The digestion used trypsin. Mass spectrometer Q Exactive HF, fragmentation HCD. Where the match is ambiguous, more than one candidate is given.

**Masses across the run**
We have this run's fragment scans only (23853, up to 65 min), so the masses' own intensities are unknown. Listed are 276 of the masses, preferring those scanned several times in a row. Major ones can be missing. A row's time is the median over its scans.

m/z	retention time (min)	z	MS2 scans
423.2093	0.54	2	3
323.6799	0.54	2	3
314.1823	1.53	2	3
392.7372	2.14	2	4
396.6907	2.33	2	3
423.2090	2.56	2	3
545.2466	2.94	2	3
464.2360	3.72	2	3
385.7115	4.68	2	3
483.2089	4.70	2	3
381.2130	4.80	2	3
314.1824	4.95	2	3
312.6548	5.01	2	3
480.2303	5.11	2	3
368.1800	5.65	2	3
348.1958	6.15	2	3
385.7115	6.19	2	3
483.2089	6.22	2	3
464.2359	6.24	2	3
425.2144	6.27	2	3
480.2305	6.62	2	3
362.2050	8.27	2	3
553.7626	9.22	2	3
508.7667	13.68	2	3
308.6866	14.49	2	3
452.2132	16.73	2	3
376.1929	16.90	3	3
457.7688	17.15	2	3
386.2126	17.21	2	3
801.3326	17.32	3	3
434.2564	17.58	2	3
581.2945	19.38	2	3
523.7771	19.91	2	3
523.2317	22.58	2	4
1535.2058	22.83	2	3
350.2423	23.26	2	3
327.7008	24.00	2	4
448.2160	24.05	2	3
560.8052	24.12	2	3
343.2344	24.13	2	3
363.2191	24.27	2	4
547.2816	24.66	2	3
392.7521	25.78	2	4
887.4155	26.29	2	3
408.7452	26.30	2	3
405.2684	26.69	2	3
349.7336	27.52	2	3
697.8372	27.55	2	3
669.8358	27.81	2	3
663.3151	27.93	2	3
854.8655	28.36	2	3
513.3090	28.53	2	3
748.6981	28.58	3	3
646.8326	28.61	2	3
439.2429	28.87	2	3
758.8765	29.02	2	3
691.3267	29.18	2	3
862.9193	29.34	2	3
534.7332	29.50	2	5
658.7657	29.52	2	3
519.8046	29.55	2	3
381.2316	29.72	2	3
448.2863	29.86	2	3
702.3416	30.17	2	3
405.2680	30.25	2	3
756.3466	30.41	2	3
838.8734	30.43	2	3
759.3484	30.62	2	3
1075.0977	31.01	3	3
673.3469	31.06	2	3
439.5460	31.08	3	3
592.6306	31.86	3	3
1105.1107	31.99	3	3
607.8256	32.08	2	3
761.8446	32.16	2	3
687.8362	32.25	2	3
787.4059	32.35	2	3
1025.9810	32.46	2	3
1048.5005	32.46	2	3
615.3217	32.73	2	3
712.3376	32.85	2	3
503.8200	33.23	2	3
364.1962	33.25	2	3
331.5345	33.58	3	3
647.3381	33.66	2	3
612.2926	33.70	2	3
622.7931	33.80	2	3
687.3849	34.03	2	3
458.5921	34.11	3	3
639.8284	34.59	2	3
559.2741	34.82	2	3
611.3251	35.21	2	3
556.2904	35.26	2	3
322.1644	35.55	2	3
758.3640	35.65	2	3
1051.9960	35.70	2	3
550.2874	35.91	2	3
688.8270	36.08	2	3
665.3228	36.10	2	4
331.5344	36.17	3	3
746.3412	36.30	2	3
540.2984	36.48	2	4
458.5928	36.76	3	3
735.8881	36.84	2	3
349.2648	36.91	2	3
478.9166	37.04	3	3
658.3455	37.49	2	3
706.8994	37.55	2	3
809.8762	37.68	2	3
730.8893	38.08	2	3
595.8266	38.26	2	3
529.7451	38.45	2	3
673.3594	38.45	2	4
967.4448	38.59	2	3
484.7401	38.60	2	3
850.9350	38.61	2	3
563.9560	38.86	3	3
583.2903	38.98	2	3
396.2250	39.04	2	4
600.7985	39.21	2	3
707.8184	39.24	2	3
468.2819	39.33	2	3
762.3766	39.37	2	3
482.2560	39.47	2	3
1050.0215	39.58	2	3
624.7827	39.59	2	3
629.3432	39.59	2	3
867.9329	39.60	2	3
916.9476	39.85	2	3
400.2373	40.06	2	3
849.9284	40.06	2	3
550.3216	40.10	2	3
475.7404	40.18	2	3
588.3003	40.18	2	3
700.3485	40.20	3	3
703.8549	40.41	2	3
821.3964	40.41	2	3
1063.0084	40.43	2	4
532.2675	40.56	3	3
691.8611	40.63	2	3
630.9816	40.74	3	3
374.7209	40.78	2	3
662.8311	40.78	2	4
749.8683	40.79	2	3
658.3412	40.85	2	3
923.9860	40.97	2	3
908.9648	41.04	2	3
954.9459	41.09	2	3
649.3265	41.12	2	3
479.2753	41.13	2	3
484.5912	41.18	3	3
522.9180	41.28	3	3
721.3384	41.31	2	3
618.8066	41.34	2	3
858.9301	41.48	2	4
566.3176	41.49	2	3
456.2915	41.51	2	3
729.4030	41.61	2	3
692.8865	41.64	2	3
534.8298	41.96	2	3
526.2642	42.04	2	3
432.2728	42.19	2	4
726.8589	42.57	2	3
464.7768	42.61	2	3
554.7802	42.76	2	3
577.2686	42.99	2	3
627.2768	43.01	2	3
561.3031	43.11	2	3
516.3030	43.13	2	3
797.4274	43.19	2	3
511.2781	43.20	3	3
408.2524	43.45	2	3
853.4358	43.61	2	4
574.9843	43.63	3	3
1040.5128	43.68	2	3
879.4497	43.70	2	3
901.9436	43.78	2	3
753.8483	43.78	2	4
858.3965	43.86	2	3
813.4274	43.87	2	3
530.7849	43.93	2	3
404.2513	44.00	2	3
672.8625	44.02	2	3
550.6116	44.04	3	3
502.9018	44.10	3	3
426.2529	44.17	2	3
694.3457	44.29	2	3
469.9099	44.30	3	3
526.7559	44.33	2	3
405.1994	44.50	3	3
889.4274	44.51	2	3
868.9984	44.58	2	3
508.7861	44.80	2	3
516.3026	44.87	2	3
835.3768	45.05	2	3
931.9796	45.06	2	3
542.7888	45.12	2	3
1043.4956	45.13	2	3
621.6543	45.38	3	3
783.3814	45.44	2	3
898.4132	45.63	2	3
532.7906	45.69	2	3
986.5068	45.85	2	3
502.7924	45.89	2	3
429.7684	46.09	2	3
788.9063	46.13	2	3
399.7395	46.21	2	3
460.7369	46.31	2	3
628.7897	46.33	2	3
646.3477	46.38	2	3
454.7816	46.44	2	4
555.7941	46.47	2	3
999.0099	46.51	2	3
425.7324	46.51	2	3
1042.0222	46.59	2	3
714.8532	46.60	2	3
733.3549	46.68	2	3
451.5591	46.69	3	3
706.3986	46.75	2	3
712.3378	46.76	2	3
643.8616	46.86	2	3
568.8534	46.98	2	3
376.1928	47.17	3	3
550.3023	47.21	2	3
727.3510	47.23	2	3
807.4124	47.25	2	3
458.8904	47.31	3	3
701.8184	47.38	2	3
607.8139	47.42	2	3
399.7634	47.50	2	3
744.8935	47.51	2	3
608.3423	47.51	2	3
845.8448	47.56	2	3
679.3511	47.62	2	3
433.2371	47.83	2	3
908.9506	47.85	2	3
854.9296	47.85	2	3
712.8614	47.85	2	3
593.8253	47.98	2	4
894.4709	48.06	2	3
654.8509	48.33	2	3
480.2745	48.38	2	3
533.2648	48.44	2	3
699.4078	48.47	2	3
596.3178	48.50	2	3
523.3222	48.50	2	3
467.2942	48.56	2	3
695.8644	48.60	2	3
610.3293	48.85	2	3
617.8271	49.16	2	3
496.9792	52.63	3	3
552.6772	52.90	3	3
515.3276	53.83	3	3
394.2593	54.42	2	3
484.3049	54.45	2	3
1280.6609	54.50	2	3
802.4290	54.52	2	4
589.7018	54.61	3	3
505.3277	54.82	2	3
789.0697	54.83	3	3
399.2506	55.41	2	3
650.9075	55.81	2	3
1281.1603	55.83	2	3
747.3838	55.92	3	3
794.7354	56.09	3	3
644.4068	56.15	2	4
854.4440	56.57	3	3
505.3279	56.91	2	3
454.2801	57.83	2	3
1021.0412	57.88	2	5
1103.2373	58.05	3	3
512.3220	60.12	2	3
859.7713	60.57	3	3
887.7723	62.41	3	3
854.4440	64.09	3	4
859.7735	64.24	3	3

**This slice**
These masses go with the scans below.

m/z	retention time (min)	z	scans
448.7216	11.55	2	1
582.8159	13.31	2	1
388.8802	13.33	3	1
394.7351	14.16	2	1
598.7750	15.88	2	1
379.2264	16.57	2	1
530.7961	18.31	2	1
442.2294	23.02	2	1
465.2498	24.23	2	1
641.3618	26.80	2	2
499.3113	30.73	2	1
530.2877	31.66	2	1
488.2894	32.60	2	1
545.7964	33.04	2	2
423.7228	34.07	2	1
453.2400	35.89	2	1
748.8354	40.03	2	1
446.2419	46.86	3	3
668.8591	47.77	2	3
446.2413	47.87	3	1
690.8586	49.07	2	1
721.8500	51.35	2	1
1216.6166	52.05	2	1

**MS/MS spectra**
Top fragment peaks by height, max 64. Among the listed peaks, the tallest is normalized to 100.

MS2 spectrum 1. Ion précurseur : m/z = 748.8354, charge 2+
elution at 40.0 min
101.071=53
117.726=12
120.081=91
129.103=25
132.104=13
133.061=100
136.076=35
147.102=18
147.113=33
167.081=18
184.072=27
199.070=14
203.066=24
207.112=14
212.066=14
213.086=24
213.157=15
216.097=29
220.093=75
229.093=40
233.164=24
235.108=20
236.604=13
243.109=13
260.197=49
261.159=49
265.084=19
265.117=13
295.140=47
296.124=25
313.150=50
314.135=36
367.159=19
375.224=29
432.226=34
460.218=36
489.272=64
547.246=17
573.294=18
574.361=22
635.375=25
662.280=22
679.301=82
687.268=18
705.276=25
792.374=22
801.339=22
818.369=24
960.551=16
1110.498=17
Best match: NNPDTYLPSQFSN, probability 0.99
Ions assigned:
  101.071 immonium Q
  120.081 immonium F
  133.061 y1
  136.076 immonium Y
  203.066 y2-NH3
  212.066 b2-NH3
  220.093 y2
  229.093 b2
  295.140 PSQ-H2O internal
  296.124 PDT-H2O internal
  313.150 PSQ internal
  314.135 PDT internal
  367.159 y3
  460.218 PSQF internal
  547.246 PSQFS internal
  662.280 y6-NH3
  679.301 y6
  687.268 b6-H2O
  705.276 b6
  792.374 y7
  801.339 b7-NH3
  818.369 b7

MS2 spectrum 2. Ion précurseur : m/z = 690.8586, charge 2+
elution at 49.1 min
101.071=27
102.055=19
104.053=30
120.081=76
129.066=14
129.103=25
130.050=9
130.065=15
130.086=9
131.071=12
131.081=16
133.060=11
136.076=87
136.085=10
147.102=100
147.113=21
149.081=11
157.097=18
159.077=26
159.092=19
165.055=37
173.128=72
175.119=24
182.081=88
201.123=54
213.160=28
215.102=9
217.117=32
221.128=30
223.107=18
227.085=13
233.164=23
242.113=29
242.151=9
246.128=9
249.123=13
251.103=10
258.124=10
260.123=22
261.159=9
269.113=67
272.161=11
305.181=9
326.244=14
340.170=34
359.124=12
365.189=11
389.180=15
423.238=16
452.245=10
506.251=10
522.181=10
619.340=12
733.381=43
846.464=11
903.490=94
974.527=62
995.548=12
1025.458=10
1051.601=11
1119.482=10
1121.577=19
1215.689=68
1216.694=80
Best match: SATFAGINLETTR, probability 0.99
Ions assigned:
  102.055 immonium E
  120.081 immonium F
  131.081 a2
  159.077 b2
  175.119 y1
  242.113 b3-H2O
  242.151 AGI internal
  260.123 b3
  389.180 b4-H2O
  452.245 y8^2
  506.251 y4
  619.340 y5
  733.381 y6
  846.464 y7
  903.490 y8
  974.527 y9
  1121.577 y10

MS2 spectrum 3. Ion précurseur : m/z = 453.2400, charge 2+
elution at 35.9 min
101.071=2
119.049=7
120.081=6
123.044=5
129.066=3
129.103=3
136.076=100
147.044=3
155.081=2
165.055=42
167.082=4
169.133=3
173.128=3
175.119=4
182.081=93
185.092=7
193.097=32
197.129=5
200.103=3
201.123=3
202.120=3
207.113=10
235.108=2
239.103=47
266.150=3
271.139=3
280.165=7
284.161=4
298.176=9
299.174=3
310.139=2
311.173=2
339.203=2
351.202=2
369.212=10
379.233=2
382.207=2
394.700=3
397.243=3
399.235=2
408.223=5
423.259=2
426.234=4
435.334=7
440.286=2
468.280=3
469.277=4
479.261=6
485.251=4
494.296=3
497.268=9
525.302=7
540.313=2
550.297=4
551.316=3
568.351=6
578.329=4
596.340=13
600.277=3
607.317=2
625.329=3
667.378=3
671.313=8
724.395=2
Best match: VPSLAGAAGY, probability 0.99
Ions assigned:
  101.071 AG-CO internal
  129.066 AG internal
  136.076 immonium Y
  167.082 PS-H2O internal
  169.133 a2
  173.128 SL-CO internal
  182.081 y1
  185.092 PS internal
  197.129 b2
  200.103 AGA internal
  201.123 SL internal
  239.103 y2
  266.150 b3-H2O
  271.139 AGAA internal
  280.165 PSL-H2O internal
  284.161 b3
  298.176 PSL internal
  310.139 y3
  369.212 PSLA internal
  379.233 b4-H2O
  397.243 b4
  426.234 PSLAG internal
  440.286 a5
  468.280 b5
  497.268 PSLAGA internal
  525.302 b6
  578.329 b7-H2O
  596.340 b7
  667.378 b8
  724.395 b9

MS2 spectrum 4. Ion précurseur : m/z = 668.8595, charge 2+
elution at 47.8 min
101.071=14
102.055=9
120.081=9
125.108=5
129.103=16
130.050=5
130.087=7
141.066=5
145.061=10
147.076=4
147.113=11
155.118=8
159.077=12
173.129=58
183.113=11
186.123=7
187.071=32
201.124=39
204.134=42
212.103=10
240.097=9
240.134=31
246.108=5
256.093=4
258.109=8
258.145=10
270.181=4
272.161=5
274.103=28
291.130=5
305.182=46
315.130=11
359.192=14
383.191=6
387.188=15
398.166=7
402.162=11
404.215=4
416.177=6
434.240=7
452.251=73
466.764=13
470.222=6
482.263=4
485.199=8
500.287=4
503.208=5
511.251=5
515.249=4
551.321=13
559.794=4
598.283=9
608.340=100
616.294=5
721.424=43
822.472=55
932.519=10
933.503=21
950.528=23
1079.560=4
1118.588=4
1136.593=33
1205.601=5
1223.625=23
Best match: LSGEQTIGVFTGK, probability 0.99
Ions assigned:
  101.071 immonium Q
  102.055 immonium E
  120.081 immonium F
  129.103 y1-H2O
  130.087 y1-NH3
  141.066 TG-H2O internal
  145.061 SG internal
  147.113 y1
  159.077 TG internal
  173.129 a2
  183.113 b2-H2O
  186.123 y2-H2O
  187.071 GE internal
  201.124 b2
  204.134 y2
  240.097 EQ-H2O internal
  240.134 b3-H2O
  256.093 SGE-H2O internal
  258.109 EQ internal
  258.145 b3
  270.181 IGV internal
  272.161 TIG internal
  274.103 SGE internal
  305.182 y3
  315.130 GEQ internal
  359.192 a4
  387.188 b4
  402.162 SGEQ internal
  416.177 GEQT internal
  434.240 y4-H2O
  452.251 y4
  466.764 y9-H2O^2
  515.249 b5
  551.321 y5
  559.794 y11-H2O^2
  598.283 b6-H2O
  608.340 y6
  616.294 b6
  721.424 y7
  822.472 y8
  932.519 y9-H2O
  933.503 y9-NH3
  950.528 y9
  1118.588 y11-H2O
  1136.593 y11
  1223.625 y12

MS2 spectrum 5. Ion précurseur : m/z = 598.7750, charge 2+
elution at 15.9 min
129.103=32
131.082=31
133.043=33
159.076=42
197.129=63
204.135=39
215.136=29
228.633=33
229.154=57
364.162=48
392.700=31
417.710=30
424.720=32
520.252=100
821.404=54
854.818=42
Best match: GTGC[+57.0215]TSIGVC[+57.0215]GK, probability 0.90
Ions assigned:
  129.103 y1-H2O
  131.082 a2
  133.043 immonium C(cam)
  159.076 b2
  204.135 y2
  364.162 y3
  520.252 y5
  821.404 y8

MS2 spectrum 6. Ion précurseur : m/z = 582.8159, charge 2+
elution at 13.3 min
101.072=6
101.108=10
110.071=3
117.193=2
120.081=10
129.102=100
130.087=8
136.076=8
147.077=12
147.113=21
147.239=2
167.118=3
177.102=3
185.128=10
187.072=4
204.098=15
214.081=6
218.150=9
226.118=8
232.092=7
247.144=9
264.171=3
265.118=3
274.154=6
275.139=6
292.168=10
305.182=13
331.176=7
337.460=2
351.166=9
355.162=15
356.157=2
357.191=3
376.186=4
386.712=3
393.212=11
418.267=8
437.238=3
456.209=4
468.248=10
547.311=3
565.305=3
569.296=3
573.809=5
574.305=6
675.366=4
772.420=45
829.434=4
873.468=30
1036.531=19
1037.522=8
Best match: KYTPQEISAK, probability 0.99
Ions assigned:
  101.072 immonium Q
  101.108 a1
  129.102 y1-H2O
  130.087 y1-NH3
  136.076 immonium Y
  147.113 y1
  218.150 y2
  226.118 PQ internal
  264.171 a2
  265.118 YT internal
  274.154 y5^2
  275.139 b2-NH3
  292.168 b2
  305.182 y3
  355.162 PQE internal
  376.186 b3-NH3
  386.712 y7^2
  393.212 b3
  418.267 y4
  437.238 y8^2
  456.209 TPQE internal
  468.248 PQEI internal
  547.311 y5
  573.809 precursor-H2O^2
  574.305 precursor-NH3^2
  675.366 y6
  772.420 y7
  873.468 y8
  1036.531 y9

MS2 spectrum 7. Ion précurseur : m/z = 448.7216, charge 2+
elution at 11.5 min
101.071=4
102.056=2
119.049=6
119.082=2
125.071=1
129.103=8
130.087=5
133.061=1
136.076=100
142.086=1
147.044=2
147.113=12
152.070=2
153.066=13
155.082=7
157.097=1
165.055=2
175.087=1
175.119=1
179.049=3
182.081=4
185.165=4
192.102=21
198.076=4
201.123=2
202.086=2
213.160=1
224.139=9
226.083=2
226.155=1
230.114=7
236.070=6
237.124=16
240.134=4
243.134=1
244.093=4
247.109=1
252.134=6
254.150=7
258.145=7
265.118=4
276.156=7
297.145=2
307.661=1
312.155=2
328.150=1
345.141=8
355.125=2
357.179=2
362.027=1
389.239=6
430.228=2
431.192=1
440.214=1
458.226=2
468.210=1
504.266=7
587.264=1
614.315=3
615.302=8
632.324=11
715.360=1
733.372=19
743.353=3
Best match: YTQDIEK, probability 0.99
Ions assigned:
  101.071 immonium Q
  102.056 immonium E
  129.103 y1-H2O
  130.087 y1-NH3
  136.076 immonium Y
  147.113 y1
  230.114 TQ internal
  237.124 a2
  243.134 IE internal
  244.093 QD internal
  247.109 b2-H2O
  258.145 y2-H2O
  265.118 b2
  276.156 y2
  307.661 y5-H2O^2
  345.141 TQD internal
  357.179 QDI internal
  389.239 y3
  458.226 TQDI internal
  504.266 y4
  614.315 y5-H2O
  615.302 y5-NH3
  632.324 y5
  715.360 y6-H2O
  733.372 y6

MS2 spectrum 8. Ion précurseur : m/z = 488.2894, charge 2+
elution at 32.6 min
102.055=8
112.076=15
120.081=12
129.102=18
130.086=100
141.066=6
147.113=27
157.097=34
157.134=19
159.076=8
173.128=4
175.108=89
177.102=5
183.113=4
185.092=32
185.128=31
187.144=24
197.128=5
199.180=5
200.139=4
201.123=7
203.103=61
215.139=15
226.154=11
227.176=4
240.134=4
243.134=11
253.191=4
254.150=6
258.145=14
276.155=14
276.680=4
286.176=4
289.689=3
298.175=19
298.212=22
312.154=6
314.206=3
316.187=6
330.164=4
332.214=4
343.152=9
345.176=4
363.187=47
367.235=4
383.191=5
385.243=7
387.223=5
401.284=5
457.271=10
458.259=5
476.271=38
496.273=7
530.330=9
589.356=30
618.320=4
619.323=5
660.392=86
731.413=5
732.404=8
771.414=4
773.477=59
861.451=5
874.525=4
Best match: TTIAILSEK, probability 0.99
Ions assigned:
  102.055 immonium E
  129.102 y1-H2O
  130.086 y1-NH3
  147.113 y1
  157.134 IA-CO internal
  173.128 LS-CO internal
  175.108 a2
  183.113 LS-H2O internal
  185.092 b2-H2O
  185.128 IA internal
  187.144 TI-CO internal
  197.128 TI-H2O internal
  199.180 IL-CO internal
  201.123 LS internal
  203.103 b2
  215.139 TI internal
  227.176 IL internal
  258.145 y2-H2O
  276.155 y2
  286.176 y5-H2O^2
  298.175 b3-H2O
  298.212 IAI internal
  312.154 LSE-H2O internal
  314.206 ILS internal
  316.187 b3
  330.164 LSE internal
  345.176 y3-H2O
  363.187 y3
  385.243 AILS internal
  387.223 b4
  458.259 y4-H2O
  476.271 y4
  589.356 y5
  660.392 y6
  773.477 y7
  874.525 y8

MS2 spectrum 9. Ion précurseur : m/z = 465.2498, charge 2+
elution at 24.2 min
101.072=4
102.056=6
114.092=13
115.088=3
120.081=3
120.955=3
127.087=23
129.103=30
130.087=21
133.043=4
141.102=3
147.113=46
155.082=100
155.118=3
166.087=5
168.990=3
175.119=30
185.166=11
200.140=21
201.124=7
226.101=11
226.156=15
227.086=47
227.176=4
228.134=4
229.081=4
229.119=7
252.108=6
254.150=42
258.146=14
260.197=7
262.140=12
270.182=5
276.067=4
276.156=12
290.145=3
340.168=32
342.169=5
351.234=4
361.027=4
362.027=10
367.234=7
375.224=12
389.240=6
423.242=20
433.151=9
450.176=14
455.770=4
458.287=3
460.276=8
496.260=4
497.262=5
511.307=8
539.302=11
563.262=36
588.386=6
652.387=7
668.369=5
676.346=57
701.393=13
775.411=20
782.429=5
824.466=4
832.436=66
Best match: PGVLLC[+57.0215]DR, probability 0.90
Ions assigned:
  127.087 a2
  133.043 immonium C(cam)
  155.082 b2
  175.119 y1
  226.156 a3
  227.176 LL internal
  254.150 b3
  270.182 GVL internal
  276.067 C[+57.0215]D internal
  290.145 y2
  367.234 b4
  433.151 y3-NH3
  450.176 y3
  563.262 y4
  676.346 y5
  775.411 y6
  832.436 y7

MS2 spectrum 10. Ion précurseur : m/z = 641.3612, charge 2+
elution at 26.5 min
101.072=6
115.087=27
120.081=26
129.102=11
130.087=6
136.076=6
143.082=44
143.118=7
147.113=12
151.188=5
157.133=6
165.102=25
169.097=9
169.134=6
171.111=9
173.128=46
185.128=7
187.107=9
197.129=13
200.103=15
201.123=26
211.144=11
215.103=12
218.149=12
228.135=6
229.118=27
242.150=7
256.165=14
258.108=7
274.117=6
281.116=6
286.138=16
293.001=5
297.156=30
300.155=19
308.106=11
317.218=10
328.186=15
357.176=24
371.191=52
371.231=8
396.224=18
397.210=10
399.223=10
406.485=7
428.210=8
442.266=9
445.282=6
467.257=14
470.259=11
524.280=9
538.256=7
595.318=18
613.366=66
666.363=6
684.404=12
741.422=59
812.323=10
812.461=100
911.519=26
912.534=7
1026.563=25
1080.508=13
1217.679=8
Best match: AALDVAGAPAQVAK, probability 0.99
Ions assigned:
  101.072 immonium Q
  115.087 a2
  129.102 y1-H2O
  130.087 y1-NH3
  143.082 b2
  143.118 VA-CO internal
  147.113 y1
  157.133 AL-CO internal
  169.097 AP internal
  171.111 VA internal
  185.128 AL internal
  187.107 DV-CO internal
  200.103 AQ internal
  201.123 y2-NH3
  215.103 DV internal
  218.149 y2
  228.135 QV internal
  229.118 LD internal
  256.165 b3
  286.138 DVA internal
  297.156 PAQ internal
  300.155 ALD internal
  317.218 y3
  328.186 LDV internal
  371.191 b4
  396.224 PAQV internal
  399.223 ALDV internal
  442.266 a5
  445.282 y4
  467.257 PAQVA internal
  470.259 b5
  613.366 y6
  684.404 y7
  741.422 y8
  812.461 y9
  911.519 y10
  1026.563 y11

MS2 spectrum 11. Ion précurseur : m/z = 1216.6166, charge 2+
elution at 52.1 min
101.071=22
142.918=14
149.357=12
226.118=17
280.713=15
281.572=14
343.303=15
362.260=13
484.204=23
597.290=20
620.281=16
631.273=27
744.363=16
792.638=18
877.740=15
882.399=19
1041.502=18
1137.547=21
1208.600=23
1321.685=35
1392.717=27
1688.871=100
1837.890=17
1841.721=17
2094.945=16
Best match: IPQEEFPAQALAAAIYVEC[+57.0215]GVR, probability 0.90
Ions assigned:
  101.071 immonium Q
  226.118 PQ internal
  484.204 PQEE internal
  597.290 b5
  620.281 y5
  631.273 PQEEF internal
  744.363 b6
  882.399 y7
  1137.547 y10
  1208.600 y11
  1321.685 y12
  1392.717 y13
  1688.871 y16

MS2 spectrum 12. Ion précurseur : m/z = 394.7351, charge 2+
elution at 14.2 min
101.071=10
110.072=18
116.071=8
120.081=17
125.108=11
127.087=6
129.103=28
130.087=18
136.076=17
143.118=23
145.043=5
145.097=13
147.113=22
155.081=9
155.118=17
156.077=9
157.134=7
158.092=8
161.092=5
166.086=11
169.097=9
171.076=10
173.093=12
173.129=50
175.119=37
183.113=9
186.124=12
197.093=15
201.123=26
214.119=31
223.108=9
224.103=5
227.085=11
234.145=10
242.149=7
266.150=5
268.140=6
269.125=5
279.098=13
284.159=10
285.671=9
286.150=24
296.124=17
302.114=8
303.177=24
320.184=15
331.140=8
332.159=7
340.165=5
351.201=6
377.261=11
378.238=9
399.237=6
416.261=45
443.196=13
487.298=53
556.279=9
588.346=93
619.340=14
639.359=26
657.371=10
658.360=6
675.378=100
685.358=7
Best match: LSTAIQR, probability 0.99
Ions assigned:
  101.071 immonium Q
  145.097 TA-CO internal
  155.081 TA-H2O internal
  158.092 y1-NH3
  173.093 TA internal
  173.129 a2
  175.119 y1
  183.113 b2-H2O
  201.123 b2
  242.149 IQ internal
  284.159 b3-H2O
  285.671 y5-H2O^2
  286.150 y2-NH3
  303.177 y2
  399.237 y3-NH3
  416.261 y3
  487.298 y4
  588.346 y5
  657.371 y6-H2O
  675.378 y6

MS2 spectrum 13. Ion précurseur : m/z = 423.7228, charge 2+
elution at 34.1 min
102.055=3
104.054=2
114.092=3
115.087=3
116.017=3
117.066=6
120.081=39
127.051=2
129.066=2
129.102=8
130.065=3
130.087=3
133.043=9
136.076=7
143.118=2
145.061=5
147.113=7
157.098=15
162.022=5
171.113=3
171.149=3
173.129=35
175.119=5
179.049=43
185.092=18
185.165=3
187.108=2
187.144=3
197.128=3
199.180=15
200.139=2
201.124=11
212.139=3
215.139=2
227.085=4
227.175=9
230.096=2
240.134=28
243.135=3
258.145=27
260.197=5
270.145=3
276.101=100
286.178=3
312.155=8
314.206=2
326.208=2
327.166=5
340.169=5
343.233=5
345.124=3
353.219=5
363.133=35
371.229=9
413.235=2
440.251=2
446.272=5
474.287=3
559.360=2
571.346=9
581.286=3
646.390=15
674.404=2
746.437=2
Best match: GSIIISPC[+57.0215], probability 0.99
Ions assigned:
  117.066 a2
  127.051 b2-H2O
  133.043 immonium C(cam)
  145.061 b2
  157.098 SP-CO internal
  173.129 SI-CO internal
  179.049 y1
  185.092 SP internal
  199.180 II-CO internal
  201.124 SI internal
  227.175 II internal
  240.134 b3-H2O
  258.145 b3
  276.101 y2
  314.206 SII internal
  343.233 a4
  345.124 y3-H2O
  353.219 b4-H2O
  363.133 y3
  371.229 b4
  571.346 b6

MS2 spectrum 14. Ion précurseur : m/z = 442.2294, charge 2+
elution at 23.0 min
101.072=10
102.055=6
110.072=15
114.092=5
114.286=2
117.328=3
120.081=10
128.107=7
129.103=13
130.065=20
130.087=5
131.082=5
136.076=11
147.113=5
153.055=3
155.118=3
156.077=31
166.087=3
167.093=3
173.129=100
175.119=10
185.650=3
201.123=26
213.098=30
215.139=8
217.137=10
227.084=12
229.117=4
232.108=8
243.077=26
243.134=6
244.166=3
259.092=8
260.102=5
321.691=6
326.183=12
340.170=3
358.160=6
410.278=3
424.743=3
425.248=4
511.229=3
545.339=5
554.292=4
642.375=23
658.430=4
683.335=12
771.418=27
Best match: TVEEVLGH, probability 0.99
Ions assigned:
  102.055 immonium E
  110.072 immonium H
  156.077 y1
  173.129 a2
  201.123 b2
  213.098 y2
  229.117 VE internal
  259.092 EE internal
  326.183 y3
  358.160 VEE internal
  425.248 y4
  554.292 y5
  683.335 y6

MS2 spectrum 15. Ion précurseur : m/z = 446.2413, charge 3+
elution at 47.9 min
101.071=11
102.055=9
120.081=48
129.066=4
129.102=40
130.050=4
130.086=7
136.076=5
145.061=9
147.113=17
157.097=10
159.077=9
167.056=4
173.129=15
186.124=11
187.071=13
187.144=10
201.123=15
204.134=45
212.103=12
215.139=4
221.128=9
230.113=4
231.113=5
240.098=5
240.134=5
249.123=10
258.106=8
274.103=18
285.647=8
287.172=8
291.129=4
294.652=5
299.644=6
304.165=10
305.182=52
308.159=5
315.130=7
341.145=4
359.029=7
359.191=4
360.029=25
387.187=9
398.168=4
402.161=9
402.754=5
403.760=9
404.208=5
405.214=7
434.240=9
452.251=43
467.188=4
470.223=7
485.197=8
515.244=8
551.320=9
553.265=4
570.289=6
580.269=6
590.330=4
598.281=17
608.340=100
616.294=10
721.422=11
Same neutral mass as scan 4, at another charge and at about the same time. Shared peaks include scan 4's b6, y1, y2, y3, y4, y5, y6 and y7.
Best match: LSGEQTIGVFTGK, probability 0.99
Ions assigned:
  101.071 immonium Q
  102.055 immonium E
  120.081 immonium F
  129.102 y1-H2O
  130.086 y1-NH3
  145.061 SG internal
  147.113 y1
  157.097 GV internal
  159.077 TG internal
  173.129 a2
  186.124 y2-H2O
  187.071 GE internal
  187.144 TI-CO internal
  201.123 b2
  204.134 y2
  212.103 QT-H2O internal
  215.139 TI internal
  221.128 FT-CO internal
  230.113 QT internal
  231.113 FT-H2O internal
  240.098 EQ-H2O internal
  240.134 b3-H2O
  249.123 FT internal
  258.106 EQ internal
  274.103 SGE internal
  287.172 y3-H2O
  304.165 GVF internal
  305.182 y3
  315.130 GEQ internal
  359.191 a4
  387.187 b4
  402.161 SGEQ internal
  405.214 GVFT internal
  434.240 y4-H2O
  452.251 y4
  515.244 b5
  551.320 y5
  590.330 y6-H2O
  598.281 b6-H2O
  608.340 y6
  616.294 b6
  721.422 y7

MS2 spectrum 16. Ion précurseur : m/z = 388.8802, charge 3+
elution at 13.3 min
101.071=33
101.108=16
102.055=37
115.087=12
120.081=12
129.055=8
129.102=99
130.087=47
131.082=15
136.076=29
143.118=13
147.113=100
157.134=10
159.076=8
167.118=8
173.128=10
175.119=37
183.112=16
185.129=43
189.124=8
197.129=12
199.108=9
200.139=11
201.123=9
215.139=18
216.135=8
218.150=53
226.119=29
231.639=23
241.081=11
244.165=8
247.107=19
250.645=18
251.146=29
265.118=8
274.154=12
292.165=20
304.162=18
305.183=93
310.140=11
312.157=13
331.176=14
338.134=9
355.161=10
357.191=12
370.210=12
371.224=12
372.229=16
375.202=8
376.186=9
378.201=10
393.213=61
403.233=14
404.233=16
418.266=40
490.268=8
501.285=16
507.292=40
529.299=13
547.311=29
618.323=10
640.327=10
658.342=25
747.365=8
The same neutral mass as scan 6, at another charge and at about the same time. Shared peaks include that scan's b2, b3, y1, y2, y3, y4, y5 and y5^2.
Best match: KYTPQEISAK, probability 0.99
Ions assigned:
  101.071 immonium Q
  101.108 a1
  102.055 immonium E
  129.102 y1-H2O
  130.087 y1-NH3
  131.082 SA-CO internal
  136.076 immonium Y
  147.113 y1
  159.076 SA internal
  199.108 TP internal
  200.139 y2-H2O
  201.123 y2-NH3
  218.150 y2
  226.119 PQ internal
  247.107 YT-H2O internal
  265.118 YT internal
  274.154 y5^2
  292.165 b2
  305.183 y3
  355.161 PQE internal
  375.202 b3-H2O
  376.186 b3-NH3
  378.201 y7-NH3^2
  393.213 b3
  418.266 y4
  490.268 b4
  529.299 y5-H2O
  547.311 y5
  618.323 b5
  658.342 y6-NH3
  747.365 b6

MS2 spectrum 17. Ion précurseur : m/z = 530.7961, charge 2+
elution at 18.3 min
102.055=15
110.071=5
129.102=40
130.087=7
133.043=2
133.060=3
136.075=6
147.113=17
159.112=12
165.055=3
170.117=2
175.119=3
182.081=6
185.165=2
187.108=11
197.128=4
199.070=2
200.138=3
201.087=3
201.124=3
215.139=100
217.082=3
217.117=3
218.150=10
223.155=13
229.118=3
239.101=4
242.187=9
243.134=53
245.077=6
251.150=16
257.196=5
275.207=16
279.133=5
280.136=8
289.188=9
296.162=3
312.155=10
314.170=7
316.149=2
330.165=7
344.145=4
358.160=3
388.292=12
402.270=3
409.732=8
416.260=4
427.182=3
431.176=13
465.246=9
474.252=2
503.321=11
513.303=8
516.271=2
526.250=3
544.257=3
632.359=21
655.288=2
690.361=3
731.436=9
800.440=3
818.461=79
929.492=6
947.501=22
Best match: LESVEDLKK, probability 0.99
Ions assigned:
  102.055 immonium E
  129.102 y1-H2O
  130.087 y1-NH3
  147.113 y1
  159.112 SV-CO internal
  187.108 SV internal
  199.070 ES-H2O internal
  201.124 VE-CO internal
  215.139 a2
  217.082 ES internal
  229.118 VE internal
  242.187 LK internal
  243.134 b2
  245.077 ED internal
  257.196 y2-H2O
  275.207 y2
  312.155 b3-H2O
  316.149 ESV internal
  330.165 b3
  344.145 VED internal
  358.160 EDL internal
  388.292 y3
  409.732 y7^2
  431.176 SVED internal
  465.246 y8-H2O^2
  474.252 y8^2
  503.321 y4
  632.359 y5
  655.288 b6-H2O
  731.436 y6
  818.461 y7
  929.492 y8-H2O
  947.501 y8

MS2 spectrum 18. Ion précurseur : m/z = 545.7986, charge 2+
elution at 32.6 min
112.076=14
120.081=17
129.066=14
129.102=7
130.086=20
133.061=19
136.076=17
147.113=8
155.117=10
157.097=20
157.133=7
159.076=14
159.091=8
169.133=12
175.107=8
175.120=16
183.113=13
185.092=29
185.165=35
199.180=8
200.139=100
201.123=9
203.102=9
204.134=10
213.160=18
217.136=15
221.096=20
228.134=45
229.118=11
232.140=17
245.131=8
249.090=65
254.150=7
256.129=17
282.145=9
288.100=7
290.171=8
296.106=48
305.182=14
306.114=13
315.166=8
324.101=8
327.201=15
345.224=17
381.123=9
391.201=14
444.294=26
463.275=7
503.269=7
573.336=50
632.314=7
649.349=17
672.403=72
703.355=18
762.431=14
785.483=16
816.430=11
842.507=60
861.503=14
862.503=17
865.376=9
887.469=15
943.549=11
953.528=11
Best match: M[+15.9949]TGIVEVIGR, probability 0.99
Ions assigned:
  175.120 y1
  185.092 b2-CH4SO
  221.096 a2
  232.140 y2
  249.090 b2
  288.100 b3-H2O
  306.114 b3
  345.224 y3
  444.294 y4
  463.275 y9-H2O^2
  573.336 y5
  672.403 y6
  785.483 y7
  842.507 y8
  943.549 y9
Probable second peptide in the scan: NIVIGTSVTGK (2+), giving y1 147.113, y2 204.134, b2 228.134, y3 305.182, b3 327.201, y7 649.349, y8 762.431, y9 861.503

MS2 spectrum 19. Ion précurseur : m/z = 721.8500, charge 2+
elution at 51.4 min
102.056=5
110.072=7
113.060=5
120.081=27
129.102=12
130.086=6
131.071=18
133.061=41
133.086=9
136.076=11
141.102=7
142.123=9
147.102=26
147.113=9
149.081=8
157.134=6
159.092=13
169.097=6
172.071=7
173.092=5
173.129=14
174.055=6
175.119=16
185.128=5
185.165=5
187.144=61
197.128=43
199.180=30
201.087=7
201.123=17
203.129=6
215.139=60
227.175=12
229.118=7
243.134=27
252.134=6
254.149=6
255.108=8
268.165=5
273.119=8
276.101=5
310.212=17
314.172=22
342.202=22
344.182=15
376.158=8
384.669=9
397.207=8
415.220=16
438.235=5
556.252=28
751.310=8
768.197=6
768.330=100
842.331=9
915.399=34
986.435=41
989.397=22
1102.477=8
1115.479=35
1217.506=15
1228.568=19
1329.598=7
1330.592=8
Best match: ITLEAFPDYW[+31.9898]R, probability 0.90
Ions assigned:
  102.056 immonium E
  120.081 immonium F
  136.076 immonium Y
  159.092 immonium W
  173.092 EA-CO internal
  175.119 y1
  187.144 a2
  197.128 b2-H2O
  201.087 EA internal
  215.139 b2
  243.134 LE internal
  310.212 b3-H2O
  314.172 LEA internal
  344.182 TLE internal
  376.158 y2-NH3
  384.669 y5^2
  415.220 TLEA internal
  556.252 y3
  751.310 y5-NH3
  768.330 y5
  915.399 y6
  986.435 y7
  1115.479 y8
  1228.568 y9

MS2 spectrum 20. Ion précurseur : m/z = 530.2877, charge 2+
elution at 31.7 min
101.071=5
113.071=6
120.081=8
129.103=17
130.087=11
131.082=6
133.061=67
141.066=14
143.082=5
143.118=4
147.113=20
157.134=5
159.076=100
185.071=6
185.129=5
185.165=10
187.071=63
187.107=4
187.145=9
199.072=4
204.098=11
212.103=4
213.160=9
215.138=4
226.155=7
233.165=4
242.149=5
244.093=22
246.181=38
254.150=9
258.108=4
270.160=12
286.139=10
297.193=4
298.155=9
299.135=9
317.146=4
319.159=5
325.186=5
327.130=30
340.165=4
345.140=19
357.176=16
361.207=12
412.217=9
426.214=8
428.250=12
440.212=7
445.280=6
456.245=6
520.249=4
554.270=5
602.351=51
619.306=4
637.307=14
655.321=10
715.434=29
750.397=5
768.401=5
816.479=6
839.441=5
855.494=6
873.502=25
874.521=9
Best match: DAGTIAGLDVK, probability 0.99
Ions assigned:
  129.103 y1-H2O
  130.087 y1-NH3
  147.113 y1
  157.134 IA-CO internal
  159.076 a2
  185.129 IA internal
  187.071 b2
  187.145 TI-CO internal
  215.138 TI internal
  242.149 IAG internal
  244.093 b3
  246.181 y2
  286.139 GLD internal
  317.146 a4
  327.130 b4-H2O
  345.140 b4
  357.176 AGLD internal
  361.207 y3
  428.250 y9-H2O^2
  440.212 b5-H2O
  602.351 y6
  715.434 y7
  816.479 y8
  855.494 y9-H2O
  873.502 y9

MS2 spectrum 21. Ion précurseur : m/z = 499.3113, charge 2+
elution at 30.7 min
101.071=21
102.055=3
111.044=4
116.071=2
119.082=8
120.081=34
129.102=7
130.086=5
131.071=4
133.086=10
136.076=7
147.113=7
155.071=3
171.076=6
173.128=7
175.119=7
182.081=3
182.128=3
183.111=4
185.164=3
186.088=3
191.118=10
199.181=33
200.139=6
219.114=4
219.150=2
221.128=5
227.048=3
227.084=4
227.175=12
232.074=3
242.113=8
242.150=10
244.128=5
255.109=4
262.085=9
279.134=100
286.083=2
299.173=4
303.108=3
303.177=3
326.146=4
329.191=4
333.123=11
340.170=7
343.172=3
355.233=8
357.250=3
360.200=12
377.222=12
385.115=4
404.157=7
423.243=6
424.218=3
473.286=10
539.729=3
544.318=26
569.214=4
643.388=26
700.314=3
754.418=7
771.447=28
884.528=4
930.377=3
Best match: ILQVALGQR, probability 0.99
Ions assigned:
  101.071 immonium Q
  175.119 y1
  199.181 a2
  227.175 b2
  242.150 ALG internal
  299.173 QVA internal
  303.177 y2
  343.172 y3-NH3
  355.233 b3
  360.200 y3
  473.286 y4
  544.318 y5
  643.388 y6
  754.418 y7-NH3
  771.447 y7
  884.528 y8

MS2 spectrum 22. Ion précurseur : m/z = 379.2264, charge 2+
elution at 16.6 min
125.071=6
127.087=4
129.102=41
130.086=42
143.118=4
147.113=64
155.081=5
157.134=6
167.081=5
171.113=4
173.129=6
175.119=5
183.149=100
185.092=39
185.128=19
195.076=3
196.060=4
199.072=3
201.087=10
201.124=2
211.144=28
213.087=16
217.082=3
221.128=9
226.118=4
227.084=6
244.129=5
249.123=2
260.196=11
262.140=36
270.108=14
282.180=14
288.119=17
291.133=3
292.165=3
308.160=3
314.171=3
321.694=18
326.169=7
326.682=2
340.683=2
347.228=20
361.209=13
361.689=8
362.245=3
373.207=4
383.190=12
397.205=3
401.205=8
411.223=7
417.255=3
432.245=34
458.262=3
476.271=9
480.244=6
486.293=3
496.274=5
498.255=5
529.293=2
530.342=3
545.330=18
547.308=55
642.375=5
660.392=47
Best match: PLAESIK, probability 0.90
Ions assigned:
  129.102 y1-H2O
  130.086 y1-NH3
  147.113 y1
  157.134 LA-CO internal
  173.129 SI-CO internal
  183.149 a2
  185.128 LA internal
  199.072 ES-H2O internal
  201.087 AE internal
  201.124 SI internal
  211.144 b2
  217.082 ES internal
  260.196 y2
  270.108 AES-H2O internal
  282.180 b3
  288.119 AES internal
  314.171 LAE internal
  321.694 y6-H2O^2
  347.228 y3
  401.205 LAES internal
  411.223 b4
  458.262 y4-H2O
  476.271 y4
  480.244 b5-H2O
  498.255 b5
  529.293 y5-H2O
  547.308 y5
  642.375 y6-H2O
  660.392 y6

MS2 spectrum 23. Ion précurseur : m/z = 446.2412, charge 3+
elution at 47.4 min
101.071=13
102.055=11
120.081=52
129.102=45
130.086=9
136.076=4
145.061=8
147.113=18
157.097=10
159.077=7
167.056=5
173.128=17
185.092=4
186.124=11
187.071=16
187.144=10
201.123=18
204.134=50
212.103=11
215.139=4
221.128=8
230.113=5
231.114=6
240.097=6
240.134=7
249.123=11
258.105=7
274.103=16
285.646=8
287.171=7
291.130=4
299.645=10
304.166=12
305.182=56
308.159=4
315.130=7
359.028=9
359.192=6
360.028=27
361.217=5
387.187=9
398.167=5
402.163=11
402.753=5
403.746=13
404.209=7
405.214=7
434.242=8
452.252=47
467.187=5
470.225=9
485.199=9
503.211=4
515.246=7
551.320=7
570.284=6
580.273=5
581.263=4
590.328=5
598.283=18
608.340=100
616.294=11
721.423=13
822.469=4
Same precursor as scan 15. Recurring here: that scan's b6, y1, y2, y3, y4, y5, y6 and y7.
Best match: LSGEQTIGVFTGK, probability 0.99
Ions assigned:
  101.071 immonium Q
  102.055 immonium E
  120.081 immonium F
  129.102 y1-H2O
  130.086 y1-NH3
  145.061 SG internal
  147.113 y1
  157.097 GV internal
  159.077 TG internal
  173.128 a2
  186.124 y2-H2O
  187.071 GE internal
  187.144 TI-CO internal
  201.123 b2
  204.134 y2
  212.103 QT-H2O internal
  215.139 TI internal
  221.128 FT-CO internal
  230.113 QT internal
  231.114 FT-H2O internal
  240.134 b3-H2O
  249.123 FT internal
  274.103 SGE internal
  287.171 y3-H2O
  304.166 GVF internal
  305.182 y3
  315.130 GEQ internal
  359.192 a4
  361.217 y7^2
  387.187 b4
  402.163 SGEQ internal
  405.214 GVFT internal
  434.242 y4-H2O
  452.252 y4
  515.246 b5
  551.320 y5
  590.328 y6-H2O
  598.283 b6-H2O
  608.340 y6
  616.294 b6
  721.423 y7
  822.469 y8

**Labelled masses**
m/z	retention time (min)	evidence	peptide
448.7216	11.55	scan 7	YTQDIEK
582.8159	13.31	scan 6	KYTPQEISAK
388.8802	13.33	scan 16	KYTPQEISAK
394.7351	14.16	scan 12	LSTAIQR
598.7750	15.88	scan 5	GTGC[+57.0215]TSIGVC[+57.0215]GK
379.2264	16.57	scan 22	PLAESIK
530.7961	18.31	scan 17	LESVEDLKK
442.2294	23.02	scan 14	TVEEVLGH
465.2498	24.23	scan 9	PGVLLC[+57.0215]DR
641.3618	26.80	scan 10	AALDVAGAPAQVAK
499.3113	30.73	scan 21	ILQVALGQR
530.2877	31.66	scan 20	DAGTIAGLDVK
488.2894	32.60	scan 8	TTIAILSEK
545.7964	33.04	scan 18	M[+15.9949]TGIVEVIGR
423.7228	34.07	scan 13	GSIIISPC[+57.0215]
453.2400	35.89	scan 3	VPSLAGAAGY
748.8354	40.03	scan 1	NNPDTYLPSQFSN
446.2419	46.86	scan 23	LSGEQTIGVFTGK
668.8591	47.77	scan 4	LSGEQTIGVFTGK
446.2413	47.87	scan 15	LSGEQTIGVFTGK
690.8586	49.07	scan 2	SATFAGINLETTR
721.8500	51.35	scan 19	ITLEAFPDYW[+31.9898]R
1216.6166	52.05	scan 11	IPQEEFPAQALAAAIYVEC[+57.0215]GVR